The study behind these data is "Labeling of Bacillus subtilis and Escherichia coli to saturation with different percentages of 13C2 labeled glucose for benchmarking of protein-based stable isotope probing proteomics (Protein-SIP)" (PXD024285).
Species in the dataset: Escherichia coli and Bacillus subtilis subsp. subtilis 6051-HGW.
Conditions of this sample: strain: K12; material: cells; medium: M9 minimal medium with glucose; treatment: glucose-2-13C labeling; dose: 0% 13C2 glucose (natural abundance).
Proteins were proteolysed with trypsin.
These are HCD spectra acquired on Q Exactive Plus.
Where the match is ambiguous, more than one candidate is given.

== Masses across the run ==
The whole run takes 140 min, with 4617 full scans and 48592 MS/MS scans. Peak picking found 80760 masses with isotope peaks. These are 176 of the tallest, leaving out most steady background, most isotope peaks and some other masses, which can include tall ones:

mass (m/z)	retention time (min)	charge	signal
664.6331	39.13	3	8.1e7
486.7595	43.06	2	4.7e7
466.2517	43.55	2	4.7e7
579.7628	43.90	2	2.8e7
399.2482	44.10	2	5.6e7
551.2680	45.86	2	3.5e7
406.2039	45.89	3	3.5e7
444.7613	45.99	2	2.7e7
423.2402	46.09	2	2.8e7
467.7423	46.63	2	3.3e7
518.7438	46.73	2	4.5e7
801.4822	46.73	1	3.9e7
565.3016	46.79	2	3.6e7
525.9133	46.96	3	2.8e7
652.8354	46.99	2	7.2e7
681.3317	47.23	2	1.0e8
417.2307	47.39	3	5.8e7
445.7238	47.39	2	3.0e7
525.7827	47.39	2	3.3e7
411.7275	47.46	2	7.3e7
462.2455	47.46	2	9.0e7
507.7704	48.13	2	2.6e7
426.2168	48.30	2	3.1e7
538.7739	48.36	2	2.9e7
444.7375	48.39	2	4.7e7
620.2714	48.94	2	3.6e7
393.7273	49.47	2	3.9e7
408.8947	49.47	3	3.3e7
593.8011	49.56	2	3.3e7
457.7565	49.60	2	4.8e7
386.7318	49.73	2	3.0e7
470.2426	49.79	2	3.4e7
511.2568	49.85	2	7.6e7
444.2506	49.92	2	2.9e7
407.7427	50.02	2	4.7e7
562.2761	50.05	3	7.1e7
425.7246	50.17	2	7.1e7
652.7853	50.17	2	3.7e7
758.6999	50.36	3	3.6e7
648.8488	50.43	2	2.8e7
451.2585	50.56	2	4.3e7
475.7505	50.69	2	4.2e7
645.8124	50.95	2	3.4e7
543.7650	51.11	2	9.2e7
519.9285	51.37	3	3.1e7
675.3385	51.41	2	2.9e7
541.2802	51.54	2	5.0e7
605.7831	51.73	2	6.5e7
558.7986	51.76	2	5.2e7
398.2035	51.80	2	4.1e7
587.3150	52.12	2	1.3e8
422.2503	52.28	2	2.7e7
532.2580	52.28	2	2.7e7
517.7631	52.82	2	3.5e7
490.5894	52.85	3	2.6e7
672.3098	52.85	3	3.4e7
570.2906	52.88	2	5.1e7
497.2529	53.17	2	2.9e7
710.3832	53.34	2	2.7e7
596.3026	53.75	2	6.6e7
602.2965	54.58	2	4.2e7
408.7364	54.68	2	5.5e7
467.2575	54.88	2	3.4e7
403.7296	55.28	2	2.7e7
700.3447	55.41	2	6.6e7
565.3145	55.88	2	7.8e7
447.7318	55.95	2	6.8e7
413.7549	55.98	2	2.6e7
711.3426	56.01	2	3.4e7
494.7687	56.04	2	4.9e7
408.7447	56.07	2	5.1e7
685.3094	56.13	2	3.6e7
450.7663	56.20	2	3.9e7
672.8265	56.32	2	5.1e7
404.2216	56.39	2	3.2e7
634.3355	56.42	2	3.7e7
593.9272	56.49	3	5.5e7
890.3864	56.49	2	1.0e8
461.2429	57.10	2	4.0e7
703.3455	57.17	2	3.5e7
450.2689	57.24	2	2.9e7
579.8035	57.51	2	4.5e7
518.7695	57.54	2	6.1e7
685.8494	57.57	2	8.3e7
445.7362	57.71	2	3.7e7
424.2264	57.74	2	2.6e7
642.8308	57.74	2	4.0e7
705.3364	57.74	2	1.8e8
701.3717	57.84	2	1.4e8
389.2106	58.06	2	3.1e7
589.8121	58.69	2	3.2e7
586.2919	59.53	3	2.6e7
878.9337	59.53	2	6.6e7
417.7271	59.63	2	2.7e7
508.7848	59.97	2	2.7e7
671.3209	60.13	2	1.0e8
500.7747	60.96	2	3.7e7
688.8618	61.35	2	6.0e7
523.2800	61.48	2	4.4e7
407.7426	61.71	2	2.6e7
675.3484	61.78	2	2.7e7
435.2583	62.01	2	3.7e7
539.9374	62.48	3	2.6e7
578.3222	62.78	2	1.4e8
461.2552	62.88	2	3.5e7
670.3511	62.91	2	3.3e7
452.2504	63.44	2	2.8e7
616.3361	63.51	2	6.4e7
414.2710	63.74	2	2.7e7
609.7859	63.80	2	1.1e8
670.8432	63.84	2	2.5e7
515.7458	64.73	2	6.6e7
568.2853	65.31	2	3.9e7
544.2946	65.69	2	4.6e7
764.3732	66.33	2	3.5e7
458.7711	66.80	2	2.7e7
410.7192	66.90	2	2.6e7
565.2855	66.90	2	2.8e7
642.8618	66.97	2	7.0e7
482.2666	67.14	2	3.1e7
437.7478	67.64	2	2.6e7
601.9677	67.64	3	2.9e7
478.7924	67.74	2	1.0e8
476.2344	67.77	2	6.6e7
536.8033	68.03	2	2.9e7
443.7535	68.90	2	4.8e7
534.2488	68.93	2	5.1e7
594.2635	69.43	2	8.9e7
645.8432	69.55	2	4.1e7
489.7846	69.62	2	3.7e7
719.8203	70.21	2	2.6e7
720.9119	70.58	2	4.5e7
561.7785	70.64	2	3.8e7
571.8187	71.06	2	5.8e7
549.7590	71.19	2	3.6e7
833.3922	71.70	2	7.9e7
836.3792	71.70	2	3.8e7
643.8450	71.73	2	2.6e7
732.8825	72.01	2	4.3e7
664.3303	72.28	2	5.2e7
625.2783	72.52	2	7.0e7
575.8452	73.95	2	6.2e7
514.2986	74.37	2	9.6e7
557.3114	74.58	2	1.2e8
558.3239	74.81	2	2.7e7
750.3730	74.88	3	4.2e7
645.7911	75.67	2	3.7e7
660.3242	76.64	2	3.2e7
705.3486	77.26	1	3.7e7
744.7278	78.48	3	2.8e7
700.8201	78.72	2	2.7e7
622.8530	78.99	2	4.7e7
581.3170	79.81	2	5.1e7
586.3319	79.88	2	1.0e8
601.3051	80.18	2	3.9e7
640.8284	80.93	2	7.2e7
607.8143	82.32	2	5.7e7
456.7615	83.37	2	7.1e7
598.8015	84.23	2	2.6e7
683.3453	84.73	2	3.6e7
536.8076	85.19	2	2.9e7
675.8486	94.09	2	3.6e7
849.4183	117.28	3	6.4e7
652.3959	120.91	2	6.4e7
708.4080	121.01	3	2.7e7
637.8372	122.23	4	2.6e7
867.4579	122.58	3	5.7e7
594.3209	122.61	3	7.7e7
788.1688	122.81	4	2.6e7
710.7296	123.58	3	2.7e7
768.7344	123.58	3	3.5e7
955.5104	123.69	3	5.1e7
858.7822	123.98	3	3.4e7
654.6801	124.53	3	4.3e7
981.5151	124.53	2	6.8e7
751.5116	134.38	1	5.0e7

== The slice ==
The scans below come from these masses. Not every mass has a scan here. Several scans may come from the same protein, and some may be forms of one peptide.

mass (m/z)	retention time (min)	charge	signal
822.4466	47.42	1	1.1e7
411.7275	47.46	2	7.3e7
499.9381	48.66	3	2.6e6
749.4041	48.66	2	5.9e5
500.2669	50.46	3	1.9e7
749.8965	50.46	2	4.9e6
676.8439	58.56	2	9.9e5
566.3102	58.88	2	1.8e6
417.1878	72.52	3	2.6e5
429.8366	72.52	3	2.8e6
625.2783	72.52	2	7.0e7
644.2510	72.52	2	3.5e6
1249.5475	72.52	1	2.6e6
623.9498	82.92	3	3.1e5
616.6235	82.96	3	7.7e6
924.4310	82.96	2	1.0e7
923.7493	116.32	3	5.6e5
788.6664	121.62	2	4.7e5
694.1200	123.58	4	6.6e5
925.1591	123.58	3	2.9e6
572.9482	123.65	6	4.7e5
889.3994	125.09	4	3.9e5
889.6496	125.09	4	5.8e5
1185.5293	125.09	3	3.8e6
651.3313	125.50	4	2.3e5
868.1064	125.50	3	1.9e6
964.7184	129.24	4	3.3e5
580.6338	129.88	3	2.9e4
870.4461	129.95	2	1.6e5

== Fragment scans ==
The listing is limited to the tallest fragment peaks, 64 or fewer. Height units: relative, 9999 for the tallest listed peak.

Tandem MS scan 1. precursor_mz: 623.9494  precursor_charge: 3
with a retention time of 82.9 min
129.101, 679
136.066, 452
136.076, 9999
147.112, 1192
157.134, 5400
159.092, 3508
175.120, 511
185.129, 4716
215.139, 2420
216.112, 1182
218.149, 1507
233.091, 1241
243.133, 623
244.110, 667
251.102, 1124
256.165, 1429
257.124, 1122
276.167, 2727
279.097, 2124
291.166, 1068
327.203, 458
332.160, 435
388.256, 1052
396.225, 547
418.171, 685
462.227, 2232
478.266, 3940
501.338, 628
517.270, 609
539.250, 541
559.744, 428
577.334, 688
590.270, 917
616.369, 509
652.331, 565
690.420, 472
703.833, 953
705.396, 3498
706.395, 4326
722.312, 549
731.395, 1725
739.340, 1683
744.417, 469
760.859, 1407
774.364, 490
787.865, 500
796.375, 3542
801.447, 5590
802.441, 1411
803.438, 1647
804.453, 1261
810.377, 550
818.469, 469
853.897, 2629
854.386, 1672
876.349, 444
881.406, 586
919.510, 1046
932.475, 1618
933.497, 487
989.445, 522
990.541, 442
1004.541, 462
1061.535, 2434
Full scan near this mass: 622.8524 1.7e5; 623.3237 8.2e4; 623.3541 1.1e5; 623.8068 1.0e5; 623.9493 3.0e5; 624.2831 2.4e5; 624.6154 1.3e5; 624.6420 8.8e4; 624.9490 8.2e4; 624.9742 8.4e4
Interpretation: unidentified

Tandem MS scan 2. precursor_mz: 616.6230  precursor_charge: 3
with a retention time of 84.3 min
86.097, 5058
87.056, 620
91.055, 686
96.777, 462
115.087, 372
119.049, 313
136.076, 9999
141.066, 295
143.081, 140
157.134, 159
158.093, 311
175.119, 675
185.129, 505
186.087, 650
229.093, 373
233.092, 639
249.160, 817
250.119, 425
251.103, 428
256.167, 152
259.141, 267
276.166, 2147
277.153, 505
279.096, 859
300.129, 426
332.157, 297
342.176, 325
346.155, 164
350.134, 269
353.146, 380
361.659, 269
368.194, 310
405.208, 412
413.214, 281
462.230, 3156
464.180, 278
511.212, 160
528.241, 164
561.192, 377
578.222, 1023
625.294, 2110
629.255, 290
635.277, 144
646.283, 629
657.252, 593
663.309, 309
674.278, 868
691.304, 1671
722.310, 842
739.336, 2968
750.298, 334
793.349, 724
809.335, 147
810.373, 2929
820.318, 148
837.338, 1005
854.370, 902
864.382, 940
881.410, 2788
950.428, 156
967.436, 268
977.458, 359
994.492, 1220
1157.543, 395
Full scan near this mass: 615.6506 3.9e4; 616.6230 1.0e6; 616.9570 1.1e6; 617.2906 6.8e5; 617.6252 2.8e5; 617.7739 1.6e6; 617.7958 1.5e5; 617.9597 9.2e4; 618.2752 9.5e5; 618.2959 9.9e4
Interpretation: YDANNIYLAANYGETR
Match confidence: high
Interpreted peaks:
y1	175.119
y2	276.166
y3	405.208
y4	462.230
y5	625.294
y6	739.336
y7	810.373
y8	881.410
y9	994.492
b2	279.096
b3	350.134
b4	464.180
b5	578.222
b6	691.304
b7	854.370
y1-NH3	158.093
y2-NH3	259.141
y6-NH3	722.310
y6-NH3^2	361.659
y7-NH3	793.349
y8-NH3	864.382
b5-NH3	561.192
b6-NH3	674.278
b7-NH3	837.338
b8-NH3	950.428
a2	251.103
a6	663.309
int AA-CO	115.087
int AA	143.081
int LA-CO	157.134
int LA	185.129
int AN	186.087
int NN	229.093
int IY-CO	249.160
int LAA	256.167
int IY	277.153
int ANN	300.129
int NNI	342.176
int ANNI	413.214
immonium L/I	86.097
immonium N	87.056
immonium Y	136.076

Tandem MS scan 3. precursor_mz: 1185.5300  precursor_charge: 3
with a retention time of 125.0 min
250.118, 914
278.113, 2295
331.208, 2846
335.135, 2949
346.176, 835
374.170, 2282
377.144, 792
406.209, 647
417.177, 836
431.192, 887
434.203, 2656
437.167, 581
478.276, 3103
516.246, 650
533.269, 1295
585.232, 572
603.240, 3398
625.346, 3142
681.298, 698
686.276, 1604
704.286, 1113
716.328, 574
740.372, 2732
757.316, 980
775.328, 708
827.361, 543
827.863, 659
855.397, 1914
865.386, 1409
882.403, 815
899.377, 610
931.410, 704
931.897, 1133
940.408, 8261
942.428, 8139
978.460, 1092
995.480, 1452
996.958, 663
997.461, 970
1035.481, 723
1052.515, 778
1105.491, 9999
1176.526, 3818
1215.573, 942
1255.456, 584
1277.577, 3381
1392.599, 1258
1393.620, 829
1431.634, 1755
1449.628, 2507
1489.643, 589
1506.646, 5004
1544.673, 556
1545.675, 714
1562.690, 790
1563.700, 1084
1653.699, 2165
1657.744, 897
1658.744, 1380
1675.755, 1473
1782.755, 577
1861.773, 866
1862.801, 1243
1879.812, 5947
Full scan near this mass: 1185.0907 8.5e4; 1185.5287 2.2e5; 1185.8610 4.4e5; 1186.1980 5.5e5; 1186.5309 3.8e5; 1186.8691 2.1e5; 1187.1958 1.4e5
Interpretation: NYGVVYDALGYTDMLPEFGGDTAYSDDFFVGR
Match confidence: high
Interpreted peaks:
y3	331.208
y4	478.276
y5	625.346
y6	740.372
y7	855.397
y8	942.428
y9	1105.491
y10	1176.526
y11	1277.577
y12	1392.599
y13	1449.628
y14	1506.646
y15	1653.699
y15^2	827.361
y16	1782.755
y17	1879.812
y17^2	940.408
y18^2	996.958
b2	278.113
b3	335.135
b4	434.203
b5	533.269
b8	882.403
b9	995.480
b11	1215.573
b13	1431.634
b14	1562.690
b15	1675.755
y17-H2O^2	931.410
y17-NH3^2	931.897
b4-NH3	417.177
b5-NH3	516.246
b9-NH3	978.460
b10-NH3	1035.481
b14-H2O	1544.673
b15-H2O	1657.744
b15-NH3	1658.744
a2	250.118
a4	406.209
int PEF	374.170
int FGGD	377.144
int PEFG	431.192
int GYTD	437.167
int PEFGGD	603.240
y15^2 13C	827.863
y18^2 13C	997.461
b14-H2O 13C	1545.675
b14 13C	1563.700

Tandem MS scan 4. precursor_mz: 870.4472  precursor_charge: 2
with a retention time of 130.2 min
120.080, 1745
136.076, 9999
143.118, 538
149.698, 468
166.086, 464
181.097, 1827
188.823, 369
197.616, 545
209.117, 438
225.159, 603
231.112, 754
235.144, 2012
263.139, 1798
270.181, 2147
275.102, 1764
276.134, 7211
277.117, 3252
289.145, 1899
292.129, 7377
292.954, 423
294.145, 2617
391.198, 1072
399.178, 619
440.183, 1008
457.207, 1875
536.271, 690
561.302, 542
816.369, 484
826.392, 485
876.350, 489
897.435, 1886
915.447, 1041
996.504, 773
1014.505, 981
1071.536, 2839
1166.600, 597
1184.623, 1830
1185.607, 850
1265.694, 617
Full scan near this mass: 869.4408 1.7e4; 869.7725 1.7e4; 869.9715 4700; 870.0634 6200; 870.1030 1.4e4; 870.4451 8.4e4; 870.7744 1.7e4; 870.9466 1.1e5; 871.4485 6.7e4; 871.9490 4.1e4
Interpretation: LGVGSDDTVAVGIVYQF
Match confidence: high
Interpreted peaks:
y1	166.086
y2	294.145
y3	457.207
b3	270.181
b10	915.447
b11	1014.505
b12	1071.536
b13	1184.623
y2-H2O	276.134
y2-NH3	277.117
y3-NH3	440.183
b9-H2O	826.392
b10-H2O	897.435
b11-H2O	996.504
b13-H2O	1166.600
b14-H2O	1265.694
a2	143.118
int VY-CO	235.144
int VY	263.139
int YQ	292.129
int VYQ	391.198
immonium F	120.080
immonium Y	136.076

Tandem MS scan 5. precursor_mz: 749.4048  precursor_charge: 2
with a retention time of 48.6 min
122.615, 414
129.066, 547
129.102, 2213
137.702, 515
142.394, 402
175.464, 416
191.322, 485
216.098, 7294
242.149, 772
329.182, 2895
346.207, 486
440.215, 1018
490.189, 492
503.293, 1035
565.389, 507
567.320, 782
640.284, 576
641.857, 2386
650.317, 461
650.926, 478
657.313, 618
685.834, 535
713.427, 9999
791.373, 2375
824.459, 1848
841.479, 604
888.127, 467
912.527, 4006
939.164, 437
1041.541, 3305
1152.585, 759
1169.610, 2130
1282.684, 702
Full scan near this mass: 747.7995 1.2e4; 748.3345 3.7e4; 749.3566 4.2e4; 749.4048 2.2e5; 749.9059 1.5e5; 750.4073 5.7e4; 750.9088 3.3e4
Interpretation: TNLQEAQPLGNGKK
Match confidence: fairly high
Interpreted peaks:
y5	503.293
y7	713.427
y8	841.479
y9	912.527
y11	1169.610
y12^2	641.857
b2	216.098
b3	329.182
b6	657.313
y1-H2O	129.102
y8-NH3	824.459
y11-NH3	1152.585
b4-NH3	440.215
b6-NH3	640.284
int LQ	242.149
int PLGNGK	567.320

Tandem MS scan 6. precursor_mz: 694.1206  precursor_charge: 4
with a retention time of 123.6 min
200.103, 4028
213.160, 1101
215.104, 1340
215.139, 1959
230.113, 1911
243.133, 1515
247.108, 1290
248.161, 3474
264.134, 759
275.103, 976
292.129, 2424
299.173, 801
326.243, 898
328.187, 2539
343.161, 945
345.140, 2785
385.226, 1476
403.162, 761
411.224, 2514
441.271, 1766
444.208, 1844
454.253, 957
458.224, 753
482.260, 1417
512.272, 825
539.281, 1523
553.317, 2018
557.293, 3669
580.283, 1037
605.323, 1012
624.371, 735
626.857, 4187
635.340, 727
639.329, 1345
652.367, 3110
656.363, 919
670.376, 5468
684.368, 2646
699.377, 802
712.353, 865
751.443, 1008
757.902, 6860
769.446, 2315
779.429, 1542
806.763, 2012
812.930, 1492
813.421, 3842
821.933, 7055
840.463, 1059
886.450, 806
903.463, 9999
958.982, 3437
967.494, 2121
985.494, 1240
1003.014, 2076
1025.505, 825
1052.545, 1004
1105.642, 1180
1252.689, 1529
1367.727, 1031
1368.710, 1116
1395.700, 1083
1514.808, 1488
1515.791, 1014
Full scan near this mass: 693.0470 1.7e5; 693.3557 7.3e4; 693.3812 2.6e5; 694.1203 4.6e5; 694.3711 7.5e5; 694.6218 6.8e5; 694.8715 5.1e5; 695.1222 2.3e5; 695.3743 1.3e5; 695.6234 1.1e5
Interpretation: TQDVLLVAQYQFDFGLRPSIAYTK
Match confidence: high
Interpreted peaks:
y2	248.161
y3	411.224
y4	482.260
y7	779.429
y10	1105.642
y10^2	553.317
y11^2	626.857
y12	1367.727
y12^2	684.368
y13	1514.808
y13^2	757.902
y14^2	821.933
y15^2	903.463
y16^2	967.494
y17^2	1003.014
y18^2	1052.545
b2	230.113
b3	345.140
b4	444.208
b5	557.293
b6	670.376
b7	769.446
y14-H2O^2	812.930
y14-NH3^2	813.421
y16-NH3^2	958.982
b5-H2O	539.281
b6-H2O	652.367
int AQ	200.103
int VL	213.160
int DV	215.104
int QY-CO	264.134
int QY	292.129
int VAQ	299.173
int VLL	326.243
int DVL	328.187
int QDV	343.161
int DVLL	441.271

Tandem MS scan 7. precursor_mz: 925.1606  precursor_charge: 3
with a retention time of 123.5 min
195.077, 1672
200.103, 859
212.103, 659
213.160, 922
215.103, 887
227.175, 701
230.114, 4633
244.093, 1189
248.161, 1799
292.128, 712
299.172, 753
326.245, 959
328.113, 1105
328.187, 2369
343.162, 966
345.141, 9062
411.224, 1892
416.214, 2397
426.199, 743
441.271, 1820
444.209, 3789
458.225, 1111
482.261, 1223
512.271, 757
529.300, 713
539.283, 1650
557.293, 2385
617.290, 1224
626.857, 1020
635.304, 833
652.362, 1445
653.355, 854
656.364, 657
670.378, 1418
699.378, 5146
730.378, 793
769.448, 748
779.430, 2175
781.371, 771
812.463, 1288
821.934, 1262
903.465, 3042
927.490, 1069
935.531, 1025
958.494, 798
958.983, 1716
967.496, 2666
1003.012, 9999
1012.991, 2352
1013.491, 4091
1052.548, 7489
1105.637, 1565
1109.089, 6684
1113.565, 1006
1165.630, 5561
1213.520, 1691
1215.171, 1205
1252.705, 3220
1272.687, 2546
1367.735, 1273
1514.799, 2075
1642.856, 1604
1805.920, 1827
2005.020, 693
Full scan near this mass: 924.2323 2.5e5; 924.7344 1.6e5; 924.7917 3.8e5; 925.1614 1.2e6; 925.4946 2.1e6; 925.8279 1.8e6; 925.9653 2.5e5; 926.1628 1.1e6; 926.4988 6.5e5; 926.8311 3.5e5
The same neutral mass as scan 6, in a different charge state and at about the same time. Recurring here: scan 6's y11^2, y12, y13, y14^2, y15^2, y16^2, y17^2 and y18^2.
Interpretation: TQDVLLVAQYQFDFGLRPSIAYTK
Match confidence: high
Interpreted peaks:
y2	248.161
y3	411.224
y4	482.261
y7	779.430
y8	935.531
y10	1105.637
y11	1252.705
y11^2	626.857
y12	1367.735
y13	1514.799
y14	1642.856
y14^2	821.934
y15	1805.920
y15^2	903.465
y16^2	967.496
y17	2005.020
y17^2	1003.012
y18^2	1052.548
y19^2	1109.089
y20^2	1165.630
y21^2	1215.171
y22^2	1272.687
b2	230.114
b3	345.141
b4	444.209
b5	557.293
b6	670.378
b7	769.448
y16-H2O^2	958.494
y16-NH3^2	958.983
b2-H2O	212.103
b3-NH3	328.113
b4-H2O	426.199
b5-H2O	539.283
b6-H2O	652.362
b6-NH3	653.355
a4	416.214
a5	529.300
int AQ	200.103
int VL	213.160
int DV	215.103
int LL	227.175
int QD	244.093
int QY	292.128
int VAQ	299.172
int VLL	326.245
int DVL	328.187
int QDV	343.162
int DVLL	441.271

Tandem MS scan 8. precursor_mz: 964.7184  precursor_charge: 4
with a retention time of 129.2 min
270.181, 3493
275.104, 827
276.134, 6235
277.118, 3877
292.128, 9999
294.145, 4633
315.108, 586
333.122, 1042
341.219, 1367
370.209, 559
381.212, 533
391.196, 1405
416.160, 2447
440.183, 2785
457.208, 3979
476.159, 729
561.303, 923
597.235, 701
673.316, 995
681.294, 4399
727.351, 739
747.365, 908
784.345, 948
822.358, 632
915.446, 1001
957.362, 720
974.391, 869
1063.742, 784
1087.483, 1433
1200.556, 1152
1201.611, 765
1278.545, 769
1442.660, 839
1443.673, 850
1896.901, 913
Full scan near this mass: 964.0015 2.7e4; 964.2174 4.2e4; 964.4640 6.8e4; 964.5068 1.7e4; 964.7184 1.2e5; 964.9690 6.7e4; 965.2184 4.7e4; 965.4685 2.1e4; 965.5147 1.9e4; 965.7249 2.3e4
Interpretation: NMSTYVDYIINQIDSDNKLGVGSDDTVAVGIVYQF with an M+2 precursor
Match confidence: low
Interpreted peaks:
y2	294.145
y3	457.208
b3	333.122
b5	597.235
b8	974.391
b9	1087.483
b10	1200.556
b12	1442.660
y2-H2O	276.134
y2-NH3	277.118
y3-NH3	440.183
b3-H2O	315.108
b4-H2O	416.160
b8-NH3	957.362
int LGV	270.181
int IIN	341.219
int VYQ	391.196
b12 13C	1443.673

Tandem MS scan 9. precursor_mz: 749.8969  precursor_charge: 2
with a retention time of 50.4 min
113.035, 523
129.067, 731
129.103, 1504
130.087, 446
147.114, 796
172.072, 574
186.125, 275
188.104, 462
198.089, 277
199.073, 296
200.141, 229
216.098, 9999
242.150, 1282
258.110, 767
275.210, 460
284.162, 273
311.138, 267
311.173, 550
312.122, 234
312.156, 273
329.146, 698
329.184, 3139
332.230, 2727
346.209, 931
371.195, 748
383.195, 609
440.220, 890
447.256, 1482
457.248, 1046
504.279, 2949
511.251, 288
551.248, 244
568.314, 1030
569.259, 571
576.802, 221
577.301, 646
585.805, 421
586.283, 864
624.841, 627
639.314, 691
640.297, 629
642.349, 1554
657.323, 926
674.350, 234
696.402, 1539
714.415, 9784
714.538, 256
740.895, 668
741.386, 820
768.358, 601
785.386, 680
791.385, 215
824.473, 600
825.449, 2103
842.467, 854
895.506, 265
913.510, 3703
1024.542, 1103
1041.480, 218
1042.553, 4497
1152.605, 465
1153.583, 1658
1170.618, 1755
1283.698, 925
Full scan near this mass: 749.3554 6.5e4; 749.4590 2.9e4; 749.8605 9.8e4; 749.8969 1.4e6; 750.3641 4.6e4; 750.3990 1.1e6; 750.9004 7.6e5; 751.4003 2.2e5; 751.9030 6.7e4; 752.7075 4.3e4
Compared with scan 5, this peptide measures about 0.98 Da heavier. The peaks in common include that scan's b2, b3 and b6. Moved by the same mass: scan 5's y5 to 504.279, y7 to 714.415, y8 to 842.467, y9 to 913.510, y11 to 1170.618.
Interpretation: TNLQEAQPLGN(deam)GKK
Match confidence: high
Interpreted peaks:
y1	147.114
y2	275.210
y3	332.230
y4	447.256
y5	504.279
y7	714.415
y8	842.467
y9	913.510
y10	1042.553
y11	1170.618
y11^2	585.805
y12	1283.698
y12^2	642.349
b2	216.098
b3	329.184
b4	457.248
b5	586.283
b6	657.323
b7	785.386
y1-H2O	129.103
y1-NH3	130.087
y8-NH3	825.449
y10-H2O	1024.542
y11-H2O	1152.605
y11-NH3	1153.583
y11-H2O^2	576.802
y11-NH3^2	577.301
b2-H2O	198.089
b2-NH3	199.073
b3-H2O	311.173
b3-NH3	312.156
b4-NH3	440.220
b5-NH3	569.259
b6-H2O	639.314
b6-NH3	640.297
b7-NH3	768.358
a2	188.104
p-H2O^2	740.895
p-NH3^2	741.386
int GK	186.125
int LQ	242.150
int QE	258.110
int QEA-H2O	311.138
int QEA	329.146
int LQE	371.195
int PLGN(deam)	383.195
int PLGN(deam)GK	568.314

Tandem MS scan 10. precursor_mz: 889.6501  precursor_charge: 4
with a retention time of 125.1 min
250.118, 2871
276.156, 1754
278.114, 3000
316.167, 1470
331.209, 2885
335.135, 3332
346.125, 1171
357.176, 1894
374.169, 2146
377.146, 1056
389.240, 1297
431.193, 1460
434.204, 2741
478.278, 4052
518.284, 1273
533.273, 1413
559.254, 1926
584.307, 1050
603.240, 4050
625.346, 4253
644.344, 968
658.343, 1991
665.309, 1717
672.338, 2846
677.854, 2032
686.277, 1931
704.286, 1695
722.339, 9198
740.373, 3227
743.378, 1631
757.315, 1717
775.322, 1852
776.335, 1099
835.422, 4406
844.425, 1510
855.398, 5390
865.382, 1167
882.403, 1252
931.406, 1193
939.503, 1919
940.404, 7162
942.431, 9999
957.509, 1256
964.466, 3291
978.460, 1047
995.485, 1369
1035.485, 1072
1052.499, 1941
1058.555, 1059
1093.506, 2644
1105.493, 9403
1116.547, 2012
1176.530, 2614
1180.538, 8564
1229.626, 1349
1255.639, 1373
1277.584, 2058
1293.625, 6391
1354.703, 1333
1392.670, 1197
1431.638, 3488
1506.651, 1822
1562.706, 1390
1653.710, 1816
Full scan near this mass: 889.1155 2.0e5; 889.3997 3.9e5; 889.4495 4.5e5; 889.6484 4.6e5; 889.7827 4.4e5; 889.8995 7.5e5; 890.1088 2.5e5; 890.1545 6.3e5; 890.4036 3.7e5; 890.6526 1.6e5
Interpretation: NYGVVYDALGYTDMLPEFGGDTAYSDDFFVGR with an M+1 precursor
Match confidence: high
Interpreted peaks:
y3	331.209
y4	478.278
y5	625.346
y6	740.373
y7	855.398
y8	942.431
y9	1105.493
y10	1176.530
y11	1277.584
y14	1506.651
y15	1653.710
y17^2	940.404
b2	278.114
b3	335.135
b4	434.204
b5	533.273
b8	882.403
b9	995.485
b10	1052.499
b13	1431.638
y17-H2O^2	931.406
b8-NH3	865.382
b9-NH3	978.460
b10-NH3	1035.485
a2	250.118
int DALG	357.176
int PEF	374.169
int FGGD	377.146
int PEFG	431.193
int PEFGGD	603.240

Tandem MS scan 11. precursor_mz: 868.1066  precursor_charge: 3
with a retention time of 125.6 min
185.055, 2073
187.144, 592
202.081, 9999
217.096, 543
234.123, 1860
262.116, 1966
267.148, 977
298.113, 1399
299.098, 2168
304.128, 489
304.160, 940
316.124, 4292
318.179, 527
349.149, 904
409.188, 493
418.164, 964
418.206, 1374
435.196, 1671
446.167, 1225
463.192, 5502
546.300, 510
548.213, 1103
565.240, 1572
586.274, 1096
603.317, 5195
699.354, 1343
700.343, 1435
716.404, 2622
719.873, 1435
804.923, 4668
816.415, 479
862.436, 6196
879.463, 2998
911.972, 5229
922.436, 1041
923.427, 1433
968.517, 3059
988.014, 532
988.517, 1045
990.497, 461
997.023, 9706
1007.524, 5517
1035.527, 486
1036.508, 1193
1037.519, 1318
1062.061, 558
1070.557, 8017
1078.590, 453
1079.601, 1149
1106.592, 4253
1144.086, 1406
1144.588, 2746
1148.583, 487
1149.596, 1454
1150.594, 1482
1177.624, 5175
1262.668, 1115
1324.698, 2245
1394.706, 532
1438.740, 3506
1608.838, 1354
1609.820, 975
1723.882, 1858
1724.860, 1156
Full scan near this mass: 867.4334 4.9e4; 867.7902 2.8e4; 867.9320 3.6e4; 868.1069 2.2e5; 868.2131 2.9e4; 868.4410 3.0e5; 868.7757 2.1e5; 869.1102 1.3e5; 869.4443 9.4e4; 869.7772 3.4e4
Interpretation: NSNFFGLVDGLNFAVQYLGKNER
Match confidence: high
Interpreted peaks:
y2	304.160
y3	418.206
y4	546.300
y5	603.317
y6	716.404
y7	879.463
y8	1007.524
y9	1106.592
y10	1177.624
y11	1324.698
y12	1438.740
y12^2	719.873
y14	1608.838
y14^2	804.923
y15	1723.882
y15^2	862.436
y16^2	911.972
y17^2	968.517
y18^2	997.023
y19^2	1070.557
y20^2	1144.086
b2	202.081
b3	316.124
b4	463.192
y8-NH3	990.497
y18-H2O^2	988.014
y18-NH3^2	988.517
b2-NH3	185.055
b3-H2O	298.113
b3-NH3	299.098
b4-NH3	446.167
a4	435.196
int NF-CO	234.123
int NF	262.116
int FGL	318.179
int SNF	349.149
int NFF	409.188
y20^2 13C	1144.588

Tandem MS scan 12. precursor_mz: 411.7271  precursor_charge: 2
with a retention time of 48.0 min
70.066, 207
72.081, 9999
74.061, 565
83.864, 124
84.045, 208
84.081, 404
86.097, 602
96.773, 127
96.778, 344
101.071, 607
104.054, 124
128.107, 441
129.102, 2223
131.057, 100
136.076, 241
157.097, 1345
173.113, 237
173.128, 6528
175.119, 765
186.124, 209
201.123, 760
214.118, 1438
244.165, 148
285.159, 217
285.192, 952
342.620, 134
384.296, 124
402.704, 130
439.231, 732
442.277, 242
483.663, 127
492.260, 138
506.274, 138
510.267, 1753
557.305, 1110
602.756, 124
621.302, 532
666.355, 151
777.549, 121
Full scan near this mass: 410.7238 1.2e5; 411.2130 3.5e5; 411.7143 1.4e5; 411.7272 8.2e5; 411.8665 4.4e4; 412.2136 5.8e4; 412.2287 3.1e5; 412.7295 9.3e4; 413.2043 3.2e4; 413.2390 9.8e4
Interpretation: VGGVATYR
Match confidence: high
Interpreted peaks:
y1	175.119
y3	439.231
y4	510.267
y6	666.355
b2	157.097
b3	214.118
y4-H2O	492.260
a2	129.102
a3	186.124
immonium V	72.081
immonium T	74.061
immonium Y	136.076

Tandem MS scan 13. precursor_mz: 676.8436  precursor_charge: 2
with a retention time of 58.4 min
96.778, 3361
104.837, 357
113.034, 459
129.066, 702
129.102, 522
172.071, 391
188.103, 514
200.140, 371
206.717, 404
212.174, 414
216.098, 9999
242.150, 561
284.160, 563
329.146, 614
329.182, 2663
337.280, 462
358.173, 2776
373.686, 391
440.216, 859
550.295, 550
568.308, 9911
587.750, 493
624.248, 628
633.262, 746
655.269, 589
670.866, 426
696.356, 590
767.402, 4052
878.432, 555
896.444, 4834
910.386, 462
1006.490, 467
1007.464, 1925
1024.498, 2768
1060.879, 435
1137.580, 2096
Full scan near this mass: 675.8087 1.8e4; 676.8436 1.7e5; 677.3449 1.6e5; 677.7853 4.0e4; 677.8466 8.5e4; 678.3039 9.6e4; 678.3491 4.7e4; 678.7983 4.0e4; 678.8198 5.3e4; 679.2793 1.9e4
Against scan 5, the neutral mass is about 145.12 Da lighter. Recurring here: that scan's b2 and b3. Moved by the same mass: scan 5's y5 to 358.173 (y4 here), y7 to 568.308 (y6 here), y8 to 696.356 (y7 here), y9 to 767.402 (y8 here), y11 to 1024.498 (y10 here).
Interpretation: TNLQEAQPLGN(-nh3)GK
Match confidence: medium
Interpreted peaks:
y4	358.173
y6	568.308
y7	696.356
y8	767.402
y9	896.444
y10	1024.498
y11	1137.580
b2	216.098
b3	329.182
y1-H2O	129.102
y9-H2O	878.432
y10-H2O	1006.490
y10-NH3	1007.464
b4-NH3	440.216
a2	188.103
int LQ	242.150
int QEA	329.146

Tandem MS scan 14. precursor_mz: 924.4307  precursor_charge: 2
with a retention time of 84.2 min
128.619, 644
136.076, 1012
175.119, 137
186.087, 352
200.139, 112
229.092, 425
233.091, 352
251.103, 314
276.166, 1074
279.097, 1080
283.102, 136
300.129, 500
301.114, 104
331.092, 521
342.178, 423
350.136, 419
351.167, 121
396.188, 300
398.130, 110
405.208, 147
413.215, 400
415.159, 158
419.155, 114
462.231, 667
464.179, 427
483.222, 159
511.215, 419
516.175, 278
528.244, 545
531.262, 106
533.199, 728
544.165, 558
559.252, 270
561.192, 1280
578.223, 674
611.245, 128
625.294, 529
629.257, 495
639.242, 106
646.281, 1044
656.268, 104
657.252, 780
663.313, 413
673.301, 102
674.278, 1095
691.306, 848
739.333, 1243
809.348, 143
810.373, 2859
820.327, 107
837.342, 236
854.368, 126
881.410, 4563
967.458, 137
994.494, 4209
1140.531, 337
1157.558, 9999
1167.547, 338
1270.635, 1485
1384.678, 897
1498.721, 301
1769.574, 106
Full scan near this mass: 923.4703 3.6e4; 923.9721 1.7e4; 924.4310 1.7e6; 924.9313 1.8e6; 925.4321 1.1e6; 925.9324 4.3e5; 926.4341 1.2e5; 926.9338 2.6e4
The same neutral mass as scan 2, in a different charge state and at about the same time. Shared peaks include scan 2's y2, y3, y4, y5, y6, y7, y8 and y9.
Interpretation: YDANNIYLAANYGETR
Match confidence: high
Interpreted peaks:
y1	175.119
y2	276.166
y3	405.208
y4	462.231
y5	625.294
y6	739.333
y7	810.373
y8	881.410
y9	994.494
y10	1157.558
y11	1270.635
y12	1384.678
y13	1498.721
b2	279.097
b3	350.136
b4	464.179
b5	578.223
b6	691.306
b7	854.368
b8	967.458
y10-NH3	1140.531
b5-NH3	561.192
b6-H2O	673.301
b6-NH3	674.278
b7-NH3	837.342
a2	251.103
a6	663.313
int AN	186.087
int NN	229.092
int ANN	300.129
int DAN	301.114
int NNI	342.178
int ANNI	413.215
int DANN	415.159
immonium Y	136.076

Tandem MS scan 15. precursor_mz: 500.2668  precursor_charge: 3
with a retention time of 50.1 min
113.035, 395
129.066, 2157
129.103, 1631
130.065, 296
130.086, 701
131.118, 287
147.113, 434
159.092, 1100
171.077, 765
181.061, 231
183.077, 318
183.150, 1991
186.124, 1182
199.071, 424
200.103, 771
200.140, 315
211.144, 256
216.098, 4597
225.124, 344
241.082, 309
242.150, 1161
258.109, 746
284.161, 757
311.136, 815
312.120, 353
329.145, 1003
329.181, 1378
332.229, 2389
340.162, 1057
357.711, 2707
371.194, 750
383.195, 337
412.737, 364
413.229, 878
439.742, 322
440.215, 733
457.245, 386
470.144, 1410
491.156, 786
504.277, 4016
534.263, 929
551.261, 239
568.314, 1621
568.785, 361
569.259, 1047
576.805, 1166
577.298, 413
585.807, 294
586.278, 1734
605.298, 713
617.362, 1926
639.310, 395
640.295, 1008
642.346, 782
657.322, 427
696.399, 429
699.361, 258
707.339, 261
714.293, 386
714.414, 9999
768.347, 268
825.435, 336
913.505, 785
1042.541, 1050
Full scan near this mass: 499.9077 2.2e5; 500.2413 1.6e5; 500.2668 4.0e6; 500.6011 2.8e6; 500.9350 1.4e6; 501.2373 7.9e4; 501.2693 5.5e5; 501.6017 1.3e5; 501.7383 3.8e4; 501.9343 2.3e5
The same neutral mass as scan 9, at another charge and at about the same time. Recurring here: scan 9's y1, y3, y5, y7, y9, y10, y11^2 and y12^2.
Interpretation: TNLQEAQPLGN(deam)GKK
Match confidence: high
Interpreted peaks:
y1	147.113
y3	332.229
y5	504.277
y6	617.362
y7	714.414
y7^2	357.711
y9	913.505
y10	1042.541
y11^2	585.807
y12^2	642.346
y13^2	699.361
b2	216.098
b3	329.181
b4	457.245
b5	586.278
b6	657.322
y1-H2O	129.103
y1-NH3	130.086
y8-NH3	825.435
y8-NH3^2	413.229
y11-H2O^2	576.805
y11-NH3^2	577.298
b2-NH3	199.071
b4-NH3	440.215
b5-NH3	569.259
b6-H2O	639.310
b6-NH3	640.295
b7-NH3	768.347
int PL-CO	183.150
int GK	186.124
int AQ	200.103
int PL	211.144
int LQ	242.150
int QE	258.109
int QEA-H2O	311.136
int QEA	329.145
int LQE	371.194
int PLGN(deam)	383.195

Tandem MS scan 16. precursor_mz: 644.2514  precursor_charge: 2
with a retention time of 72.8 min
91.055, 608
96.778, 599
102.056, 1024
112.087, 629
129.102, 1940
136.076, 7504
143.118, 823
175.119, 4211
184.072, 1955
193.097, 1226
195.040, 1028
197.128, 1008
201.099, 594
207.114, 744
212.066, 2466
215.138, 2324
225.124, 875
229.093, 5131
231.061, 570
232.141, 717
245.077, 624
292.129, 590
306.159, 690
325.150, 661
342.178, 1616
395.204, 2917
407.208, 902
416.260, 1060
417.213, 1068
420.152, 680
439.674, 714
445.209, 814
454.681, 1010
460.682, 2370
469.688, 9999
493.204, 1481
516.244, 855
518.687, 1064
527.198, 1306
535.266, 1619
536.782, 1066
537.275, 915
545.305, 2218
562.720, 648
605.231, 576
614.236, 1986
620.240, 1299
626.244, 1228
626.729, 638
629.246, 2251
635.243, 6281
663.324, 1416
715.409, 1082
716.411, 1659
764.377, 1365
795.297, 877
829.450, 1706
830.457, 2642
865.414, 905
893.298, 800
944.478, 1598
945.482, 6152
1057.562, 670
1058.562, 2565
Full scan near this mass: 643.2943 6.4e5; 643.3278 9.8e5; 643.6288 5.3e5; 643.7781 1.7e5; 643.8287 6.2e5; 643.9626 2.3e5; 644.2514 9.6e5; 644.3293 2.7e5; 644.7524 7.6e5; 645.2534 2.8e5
Interpretation: unidentified

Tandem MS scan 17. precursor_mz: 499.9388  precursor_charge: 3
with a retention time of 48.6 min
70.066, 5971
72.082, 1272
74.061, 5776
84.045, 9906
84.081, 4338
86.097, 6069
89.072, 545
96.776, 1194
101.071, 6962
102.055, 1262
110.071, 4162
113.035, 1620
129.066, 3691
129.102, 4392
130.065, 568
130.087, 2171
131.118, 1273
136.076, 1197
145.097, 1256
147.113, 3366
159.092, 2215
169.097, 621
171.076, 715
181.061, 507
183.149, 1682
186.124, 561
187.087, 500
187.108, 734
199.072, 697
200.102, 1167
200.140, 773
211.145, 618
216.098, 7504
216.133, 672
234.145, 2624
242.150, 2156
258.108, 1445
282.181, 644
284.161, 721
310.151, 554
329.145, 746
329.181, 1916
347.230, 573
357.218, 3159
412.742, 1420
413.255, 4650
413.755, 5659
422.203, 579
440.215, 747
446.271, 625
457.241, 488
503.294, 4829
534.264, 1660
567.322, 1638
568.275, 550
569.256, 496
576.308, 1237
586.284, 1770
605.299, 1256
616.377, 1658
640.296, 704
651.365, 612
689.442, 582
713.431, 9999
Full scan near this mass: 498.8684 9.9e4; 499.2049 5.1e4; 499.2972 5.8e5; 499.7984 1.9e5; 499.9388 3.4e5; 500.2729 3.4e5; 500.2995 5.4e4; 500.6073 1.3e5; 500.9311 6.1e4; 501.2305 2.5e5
Same neutral mass as scan 5, at another charge and at about the same time. Shared peaks include scan 5's b2, b3, y5 and y7.
Interpretation: TNLQEAQPLGNGKK
Match confidence: high
Interpreted peaks:
y1	147.113
y1^2	74.061
y4	446.271
y5	503.294
y6	616.377
y7	713.431
y7^2	357.218
b2	216.098
b3	329.181
b4	457.241
b5	586.284
y1-H2O	129.102
y1-NH3	130.087
y11-H2O^2	576.308
b2-NH3	199.072
b4-NH3	440.215
b5-H2O	568.275
b5-NH3	569.256
b6-NH3	640.296
int PL-CO	183.149
int GK	186.124
int AQ	200.102
int PL	211.145
int LQ	242.150
int QE	258.108
int QEA	329.145
int PLGNGK	567.322
immonium P	70.066
immonium E-H2O	84.045
immonium K-NH3	84.081
immonium L/I	86.097
immonium Q	101.071
immonium E	102.055

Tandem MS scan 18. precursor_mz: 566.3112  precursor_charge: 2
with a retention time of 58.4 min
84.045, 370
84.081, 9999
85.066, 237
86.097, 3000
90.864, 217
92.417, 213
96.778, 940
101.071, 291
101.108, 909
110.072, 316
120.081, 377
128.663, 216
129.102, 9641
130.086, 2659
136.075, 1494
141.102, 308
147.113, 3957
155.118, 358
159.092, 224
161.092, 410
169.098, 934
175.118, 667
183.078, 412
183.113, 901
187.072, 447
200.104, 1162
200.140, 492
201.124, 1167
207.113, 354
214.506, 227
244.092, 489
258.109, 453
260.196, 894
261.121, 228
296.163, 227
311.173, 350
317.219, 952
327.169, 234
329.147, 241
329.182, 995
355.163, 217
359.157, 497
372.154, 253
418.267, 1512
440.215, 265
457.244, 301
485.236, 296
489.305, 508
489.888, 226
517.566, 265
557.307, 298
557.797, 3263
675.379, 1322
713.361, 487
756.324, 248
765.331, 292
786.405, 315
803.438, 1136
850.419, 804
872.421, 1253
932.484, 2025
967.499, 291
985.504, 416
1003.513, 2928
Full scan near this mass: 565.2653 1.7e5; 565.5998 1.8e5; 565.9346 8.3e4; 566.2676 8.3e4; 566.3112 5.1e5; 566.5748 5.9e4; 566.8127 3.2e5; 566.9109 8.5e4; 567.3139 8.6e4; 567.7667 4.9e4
Interpretation: KAEQWATGLK
Match confidence: high
Interpreted peaks:
y1	147.113
y2	260.196
y3	317.219
y4	418.267
y5	489.305
y6	675.379
y7	803.438
y8	932.484
y9	1003.513
b2	200.140
b3	329.182
b4	457.244
b8	872.421
b9	985.504
y1-H2O	129.102
y1-NH3	130.086
y7-NH3	786.405
b2-NH3	183.113
b3-H2O	311.173
b4-NH3	440.215
b9-H2O	967.499
a1	101.108
p-H2O^2	557.307
p-NH3^2	557.797
int EQ	258.109
int AEQ	329.147
immonium E-H2O	84.045
immonium K-NH3	84.081
immonium L/I	86.097
immonium Q	101.071
immonium W	159.092

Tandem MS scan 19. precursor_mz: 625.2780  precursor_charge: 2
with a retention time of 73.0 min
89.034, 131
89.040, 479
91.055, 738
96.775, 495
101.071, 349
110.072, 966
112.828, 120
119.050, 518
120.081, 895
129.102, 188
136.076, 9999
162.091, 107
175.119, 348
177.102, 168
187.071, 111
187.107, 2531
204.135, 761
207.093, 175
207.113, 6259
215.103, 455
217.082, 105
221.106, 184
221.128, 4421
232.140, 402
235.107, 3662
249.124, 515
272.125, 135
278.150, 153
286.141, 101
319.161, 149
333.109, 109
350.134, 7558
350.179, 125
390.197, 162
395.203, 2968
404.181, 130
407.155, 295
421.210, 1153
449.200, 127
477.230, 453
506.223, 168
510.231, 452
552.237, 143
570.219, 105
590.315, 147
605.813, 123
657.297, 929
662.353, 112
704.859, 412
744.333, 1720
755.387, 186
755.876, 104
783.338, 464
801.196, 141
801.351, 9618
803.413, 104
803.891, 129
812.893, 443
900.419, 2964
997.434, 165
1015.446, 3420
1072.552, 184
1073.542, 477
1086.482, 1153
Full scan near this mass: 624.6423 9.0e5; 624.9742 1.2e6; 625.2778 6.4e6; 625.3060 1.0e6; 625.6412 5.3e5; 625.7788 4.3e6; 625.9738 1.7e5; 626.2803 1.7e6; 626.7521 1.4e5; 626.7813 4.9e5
Interpretation: YADVGSFDYGR
Match confidence: high
Interpreted peaks:
y1	175.119
y2	232.140
y3	395.203
y4	510.231
y5	657.297
y6	744.333
y7	801.351
y8	900.419
y9	1015.446
y10	1086.482
b2	235.107
b3	350.134
b4	449.200
b5	506.223
y7-H2O	783.338
y9-H2O	997.434
a2	207.113
a4	421.210
int AD	187.071
int DV-CO	187.107
int DV	215.103
int DVG	272.125
int ADV	286.141
int GSFD	407.155
immonium F	120.081
immonium Y	136.076
Probable second peptide in the scan: TFDTPTHPNSLALSADGK, charge 3, m/z 624.64; its peaks: y2 204.135, b2 249.124, y3 319.161, y4 390.197, y5 477.230, y6 590.315

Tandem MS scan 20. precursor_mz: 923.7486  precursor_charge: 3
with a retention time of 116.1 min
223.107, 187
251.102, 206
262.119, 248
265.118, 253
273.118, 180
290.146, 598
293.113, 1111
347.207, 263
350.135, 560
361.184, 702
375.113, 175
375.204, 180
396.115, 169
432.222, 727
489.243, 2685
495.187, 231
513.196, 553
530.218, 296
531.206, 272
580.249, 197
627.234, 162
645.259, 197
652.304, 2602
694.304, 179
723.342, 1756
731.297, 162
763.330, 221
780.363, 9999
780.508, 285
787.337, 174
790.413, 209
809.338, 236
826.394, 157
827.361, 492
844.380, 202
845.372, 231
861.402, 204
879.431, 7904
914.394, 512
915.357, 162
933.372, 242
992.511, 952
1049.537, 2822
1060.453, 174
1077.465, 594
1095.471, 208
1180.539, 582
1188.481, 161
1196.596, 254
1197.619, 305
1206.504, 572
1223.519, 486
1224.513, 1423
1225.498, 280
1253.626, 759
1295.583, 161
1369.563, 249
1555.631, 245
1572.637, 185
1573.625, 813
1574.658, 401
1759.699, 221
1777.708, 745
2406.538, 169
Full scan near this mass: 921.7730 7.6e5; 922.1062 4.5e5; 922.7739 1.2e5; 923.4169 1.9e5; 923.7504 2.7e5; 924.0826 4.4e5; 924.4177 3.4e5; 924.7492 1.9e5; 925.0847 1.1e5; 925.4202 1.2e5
Interpretation: SN(deam)GDGVGGSISYEYEGFGIVGAYGAADR
Match confidence: fairly high
Interpreted peaks:
y2	290.146
y3	361.184
y4	432.222
y5	489.243
y6	652.304
y7	723.342
y8	780.363
y9	879.431
y10	992.511
y11	1049.537
y12	1196.596
y13	1253.626
b4	375.113
b6	531.206
b8	645.259
b10	845.372
b12	1095.471
b13	1224.513
b16	1573.625
b18	1777.708
y2-NH3	273.118
y8-NH3	763.330
b6-H2O	513.196
b8-H2O	627.234
b10-H2O	827.361
b11-H2O	914.394
b11-NH3	915.357
b12-H2O	1077.465
b13-H2O	1206.504
b14-H2O	1369.563
b16-H2O	1555.631
b18-H2O	1759.699
int SY-CO	223.107
int SY	251.102
int GFG	262.119
int YE-CO	265.118
int YE	293.113
int YEG	350.135
int GFGI	375.204

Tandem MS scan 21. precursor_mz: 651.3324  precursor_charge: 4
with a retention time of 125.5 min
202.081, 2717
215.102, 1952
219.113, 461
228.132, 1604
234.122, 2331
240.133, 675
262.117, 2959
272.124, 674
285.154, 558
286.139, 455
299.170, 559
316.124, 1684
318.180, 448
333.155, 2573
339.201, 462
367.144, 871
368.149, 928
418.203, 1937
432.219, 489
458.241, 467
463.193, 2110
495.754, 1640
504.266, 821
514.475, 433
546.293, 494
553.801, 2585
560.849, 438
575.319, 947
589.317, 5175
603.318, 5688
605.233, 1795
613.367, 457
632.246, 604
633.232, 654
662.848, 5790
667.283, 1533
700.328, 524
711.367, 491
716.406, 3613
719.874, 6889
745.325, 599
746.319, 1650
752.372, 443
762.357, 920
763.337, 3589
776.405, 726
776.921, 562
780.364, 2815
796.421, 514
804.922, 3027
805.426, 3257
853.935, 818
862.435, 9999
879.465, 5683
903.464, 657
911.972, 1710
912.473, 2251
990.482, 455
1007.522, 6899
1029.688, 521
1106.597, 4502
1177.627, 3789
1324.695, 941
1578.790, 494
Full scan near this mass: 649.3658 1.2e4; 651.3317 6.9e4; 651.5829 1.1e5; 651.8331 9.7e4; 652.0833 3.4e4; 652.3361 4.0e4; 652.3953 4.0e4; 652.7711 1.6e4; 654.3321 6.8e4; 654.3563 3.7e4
The same neutral mass as scan 11, in a different charge state and at about the same time. Recurring here: that scan's y8, y9, y10, y11, y12^2, y14^2, y15^2 and y16^2.
Interpretation: NSNFFGLVDGLNFAVQYLGKNER
Match confidence: high
Interpreted peaks:
y3	418.203
y4	546.293
y5	603.318
y6	716.406
y7	879.465
y8	1007.522
y8^2	504.266
y9	1106.597
y9^2	553.801
y10	1177.627
y10^2	589.317
y11	1324.695
y11^2	662.848
y12^2	719.874
y13^2	776.405
y14^2	804.922
y15^2	862.435
y16^2	911.972
b2	202.081
b3	316.124
b4	463.193
b6	667.283
b7	780.364
y8-NH3^2	495.754
y12-NH3^2	711.367
y14-NH3^2	796.421
y15-NH3^2	853.935
y16-NH3^2	903.464
b7-H2O	762.357
b7-NH3	763.337
a7	752.372
int VD	215.102
int FA	219.113
int LN	228.132
int NF-CO	234.122
int NF	262.117
int VDG	272.124
int GLN	285.154
int DGL	286.139
int AVQ	299.170
int FGL	318.180
int NFA	333.155
y14^2 13C	805.426
y16^2 13C	912.473

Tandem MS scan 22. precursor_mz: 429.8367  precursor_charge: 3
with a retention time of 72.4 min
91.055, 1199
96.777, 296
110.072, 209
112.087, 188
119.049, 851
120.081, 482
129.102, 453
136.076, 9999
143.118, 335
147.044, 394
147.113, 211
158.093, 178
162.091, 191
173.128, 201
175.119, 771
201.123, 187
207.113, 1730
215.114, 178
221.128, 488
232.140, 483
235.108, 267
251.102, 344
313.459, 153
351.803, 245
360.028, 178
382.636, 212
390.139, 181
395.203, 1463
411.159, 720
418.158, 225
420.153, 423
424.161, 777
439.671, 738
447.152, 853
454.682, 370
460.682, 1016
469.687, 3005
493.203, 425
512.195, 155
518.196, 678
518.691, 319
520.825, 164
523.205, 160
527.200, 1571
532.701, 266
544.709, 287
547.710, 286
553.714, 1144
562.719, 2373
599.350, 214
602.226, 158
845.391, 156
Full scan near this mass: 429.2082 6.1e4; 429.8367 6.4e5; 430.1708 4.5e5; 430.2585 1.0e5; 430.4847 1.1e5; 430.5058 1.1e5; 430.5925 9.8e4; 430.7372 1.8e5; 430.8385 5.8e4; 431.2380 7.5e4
Relative to scan 19, the neutral mass is about 37.95 Da heavier. Recurring here: that scan's b2, y1, y2 and y3.
Interpretation: YADVGSFDYGR + a calcium ion in place of two protons (+37.947 Da) (site open)
Match confidence: fairly high
Interpreted peaks:
y1	175.119
y2	232.140
y3	395.203
y7^2	420.153
y8^2	469.687
y8^3	313.459
y9^2	527.200
y9^3	351.803
y10^2	562.719
b2	235.108
y1-NH3	158.093
y2-NH3	215.114
y6-H2O^2	382.636
y8-H2O^2	460.682
y9-H2O^2	518.196
y9-NH3^2	518.691
y10-H2O^2	553.714
a2	207.113
p-NH3^3	424.161
immonium R-NH3	112.087
immonium F	120.081
immonium Y	136.076

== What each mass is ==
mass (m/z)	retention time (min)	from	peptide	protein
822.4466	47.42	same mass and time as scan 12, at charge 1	VGGVATYR	ompF
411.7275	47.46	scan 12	VGGVATYR	ompF
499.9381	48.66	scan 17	TNLQEAQPLGNGKK	ompF
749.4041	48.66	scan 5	TNLQEAQPLGNGKK	ompF
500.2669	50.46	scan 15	TNLQEAQPLGN(deam)GKK	ompF
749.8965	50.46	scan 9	TNLQEAQPLGN(deam)GKK	ompF
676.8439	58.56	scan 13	TNLQEAQPLGN(-nh3)GK (uncertain)	ompF, if the peptide is right
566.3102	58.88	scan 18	KAEQWATGLK	ompF
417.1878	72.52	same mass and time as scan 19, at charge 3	YADVGSFDYGR	ompF
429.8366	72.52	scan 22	YADVGSFDYGR + a calcium ion in place of two protons (+37.947 Da) (site open)	ompF
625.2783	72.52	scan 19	YADVGSFDYGR	ompF
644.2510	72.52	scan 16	unknown	-
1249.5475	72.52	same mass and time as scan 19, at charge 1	YADVGSFDYGR	ompF
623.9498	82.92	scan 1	unknown	-
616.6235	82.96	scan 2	YDANNIYLAANYGETR	ompF
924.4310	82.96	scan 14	YDANNIYLAANYGETR	ompF
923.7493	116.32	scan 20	SN(deam)GDGVGGSISYEYEGFGIVGAYGAADR	ompF
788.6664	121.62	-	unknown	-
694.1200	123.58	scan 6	TQDVLLVAQYQFDFGLRPSIAYTK	ompF
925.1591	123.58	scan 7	TQDVLLVAQYQFDFGLRPSIAYTK	ompF
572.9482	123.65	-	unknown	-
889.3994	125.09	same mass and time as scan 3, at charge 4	NYGVVYDALGYTDMLPEFGGDTAYSDDFFVGR	ompF
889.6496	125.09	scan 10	NYGVVYDALGYTDMLPEFGGDTAYSDDFFVGR with an M+1 precursor	ompF
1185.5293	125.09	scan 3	NYGVVYDALGYTDMLPEFGGDTAYSDDFFVGR	ompF
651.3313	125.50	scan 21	NSNFFGLVDGLNFAVQYLGKNER	ompF
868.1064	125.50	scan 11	NSNFFGLVDGLNFAVQYLGKNER	ompF
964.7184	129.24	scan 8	NMSTYVDYIINQIDSDNKLGVGSDDTVAVGIVYQF with an M+2 precursor (uncertain)	ompF, if the peptide is right
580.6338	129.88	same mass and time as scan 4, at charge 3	LGVGSDDTVAVGIVYQF	ompF
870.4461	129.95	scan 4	LGVGSDDTVAVGIVYQF	ompF

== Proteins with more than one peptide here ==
- Scans 2, 3, 4, 5, 6, 7, 9, 10, 11, 12, 14, 15, 17, 18, 19, 20, 21 and 22: 10 peptides of Outer membrane porin F (ompF, P02931). These scans cover residues 112-185, 191-257, 276-299 and 346-362 of its 362 residues. Scans 8 and 13 may belong here too.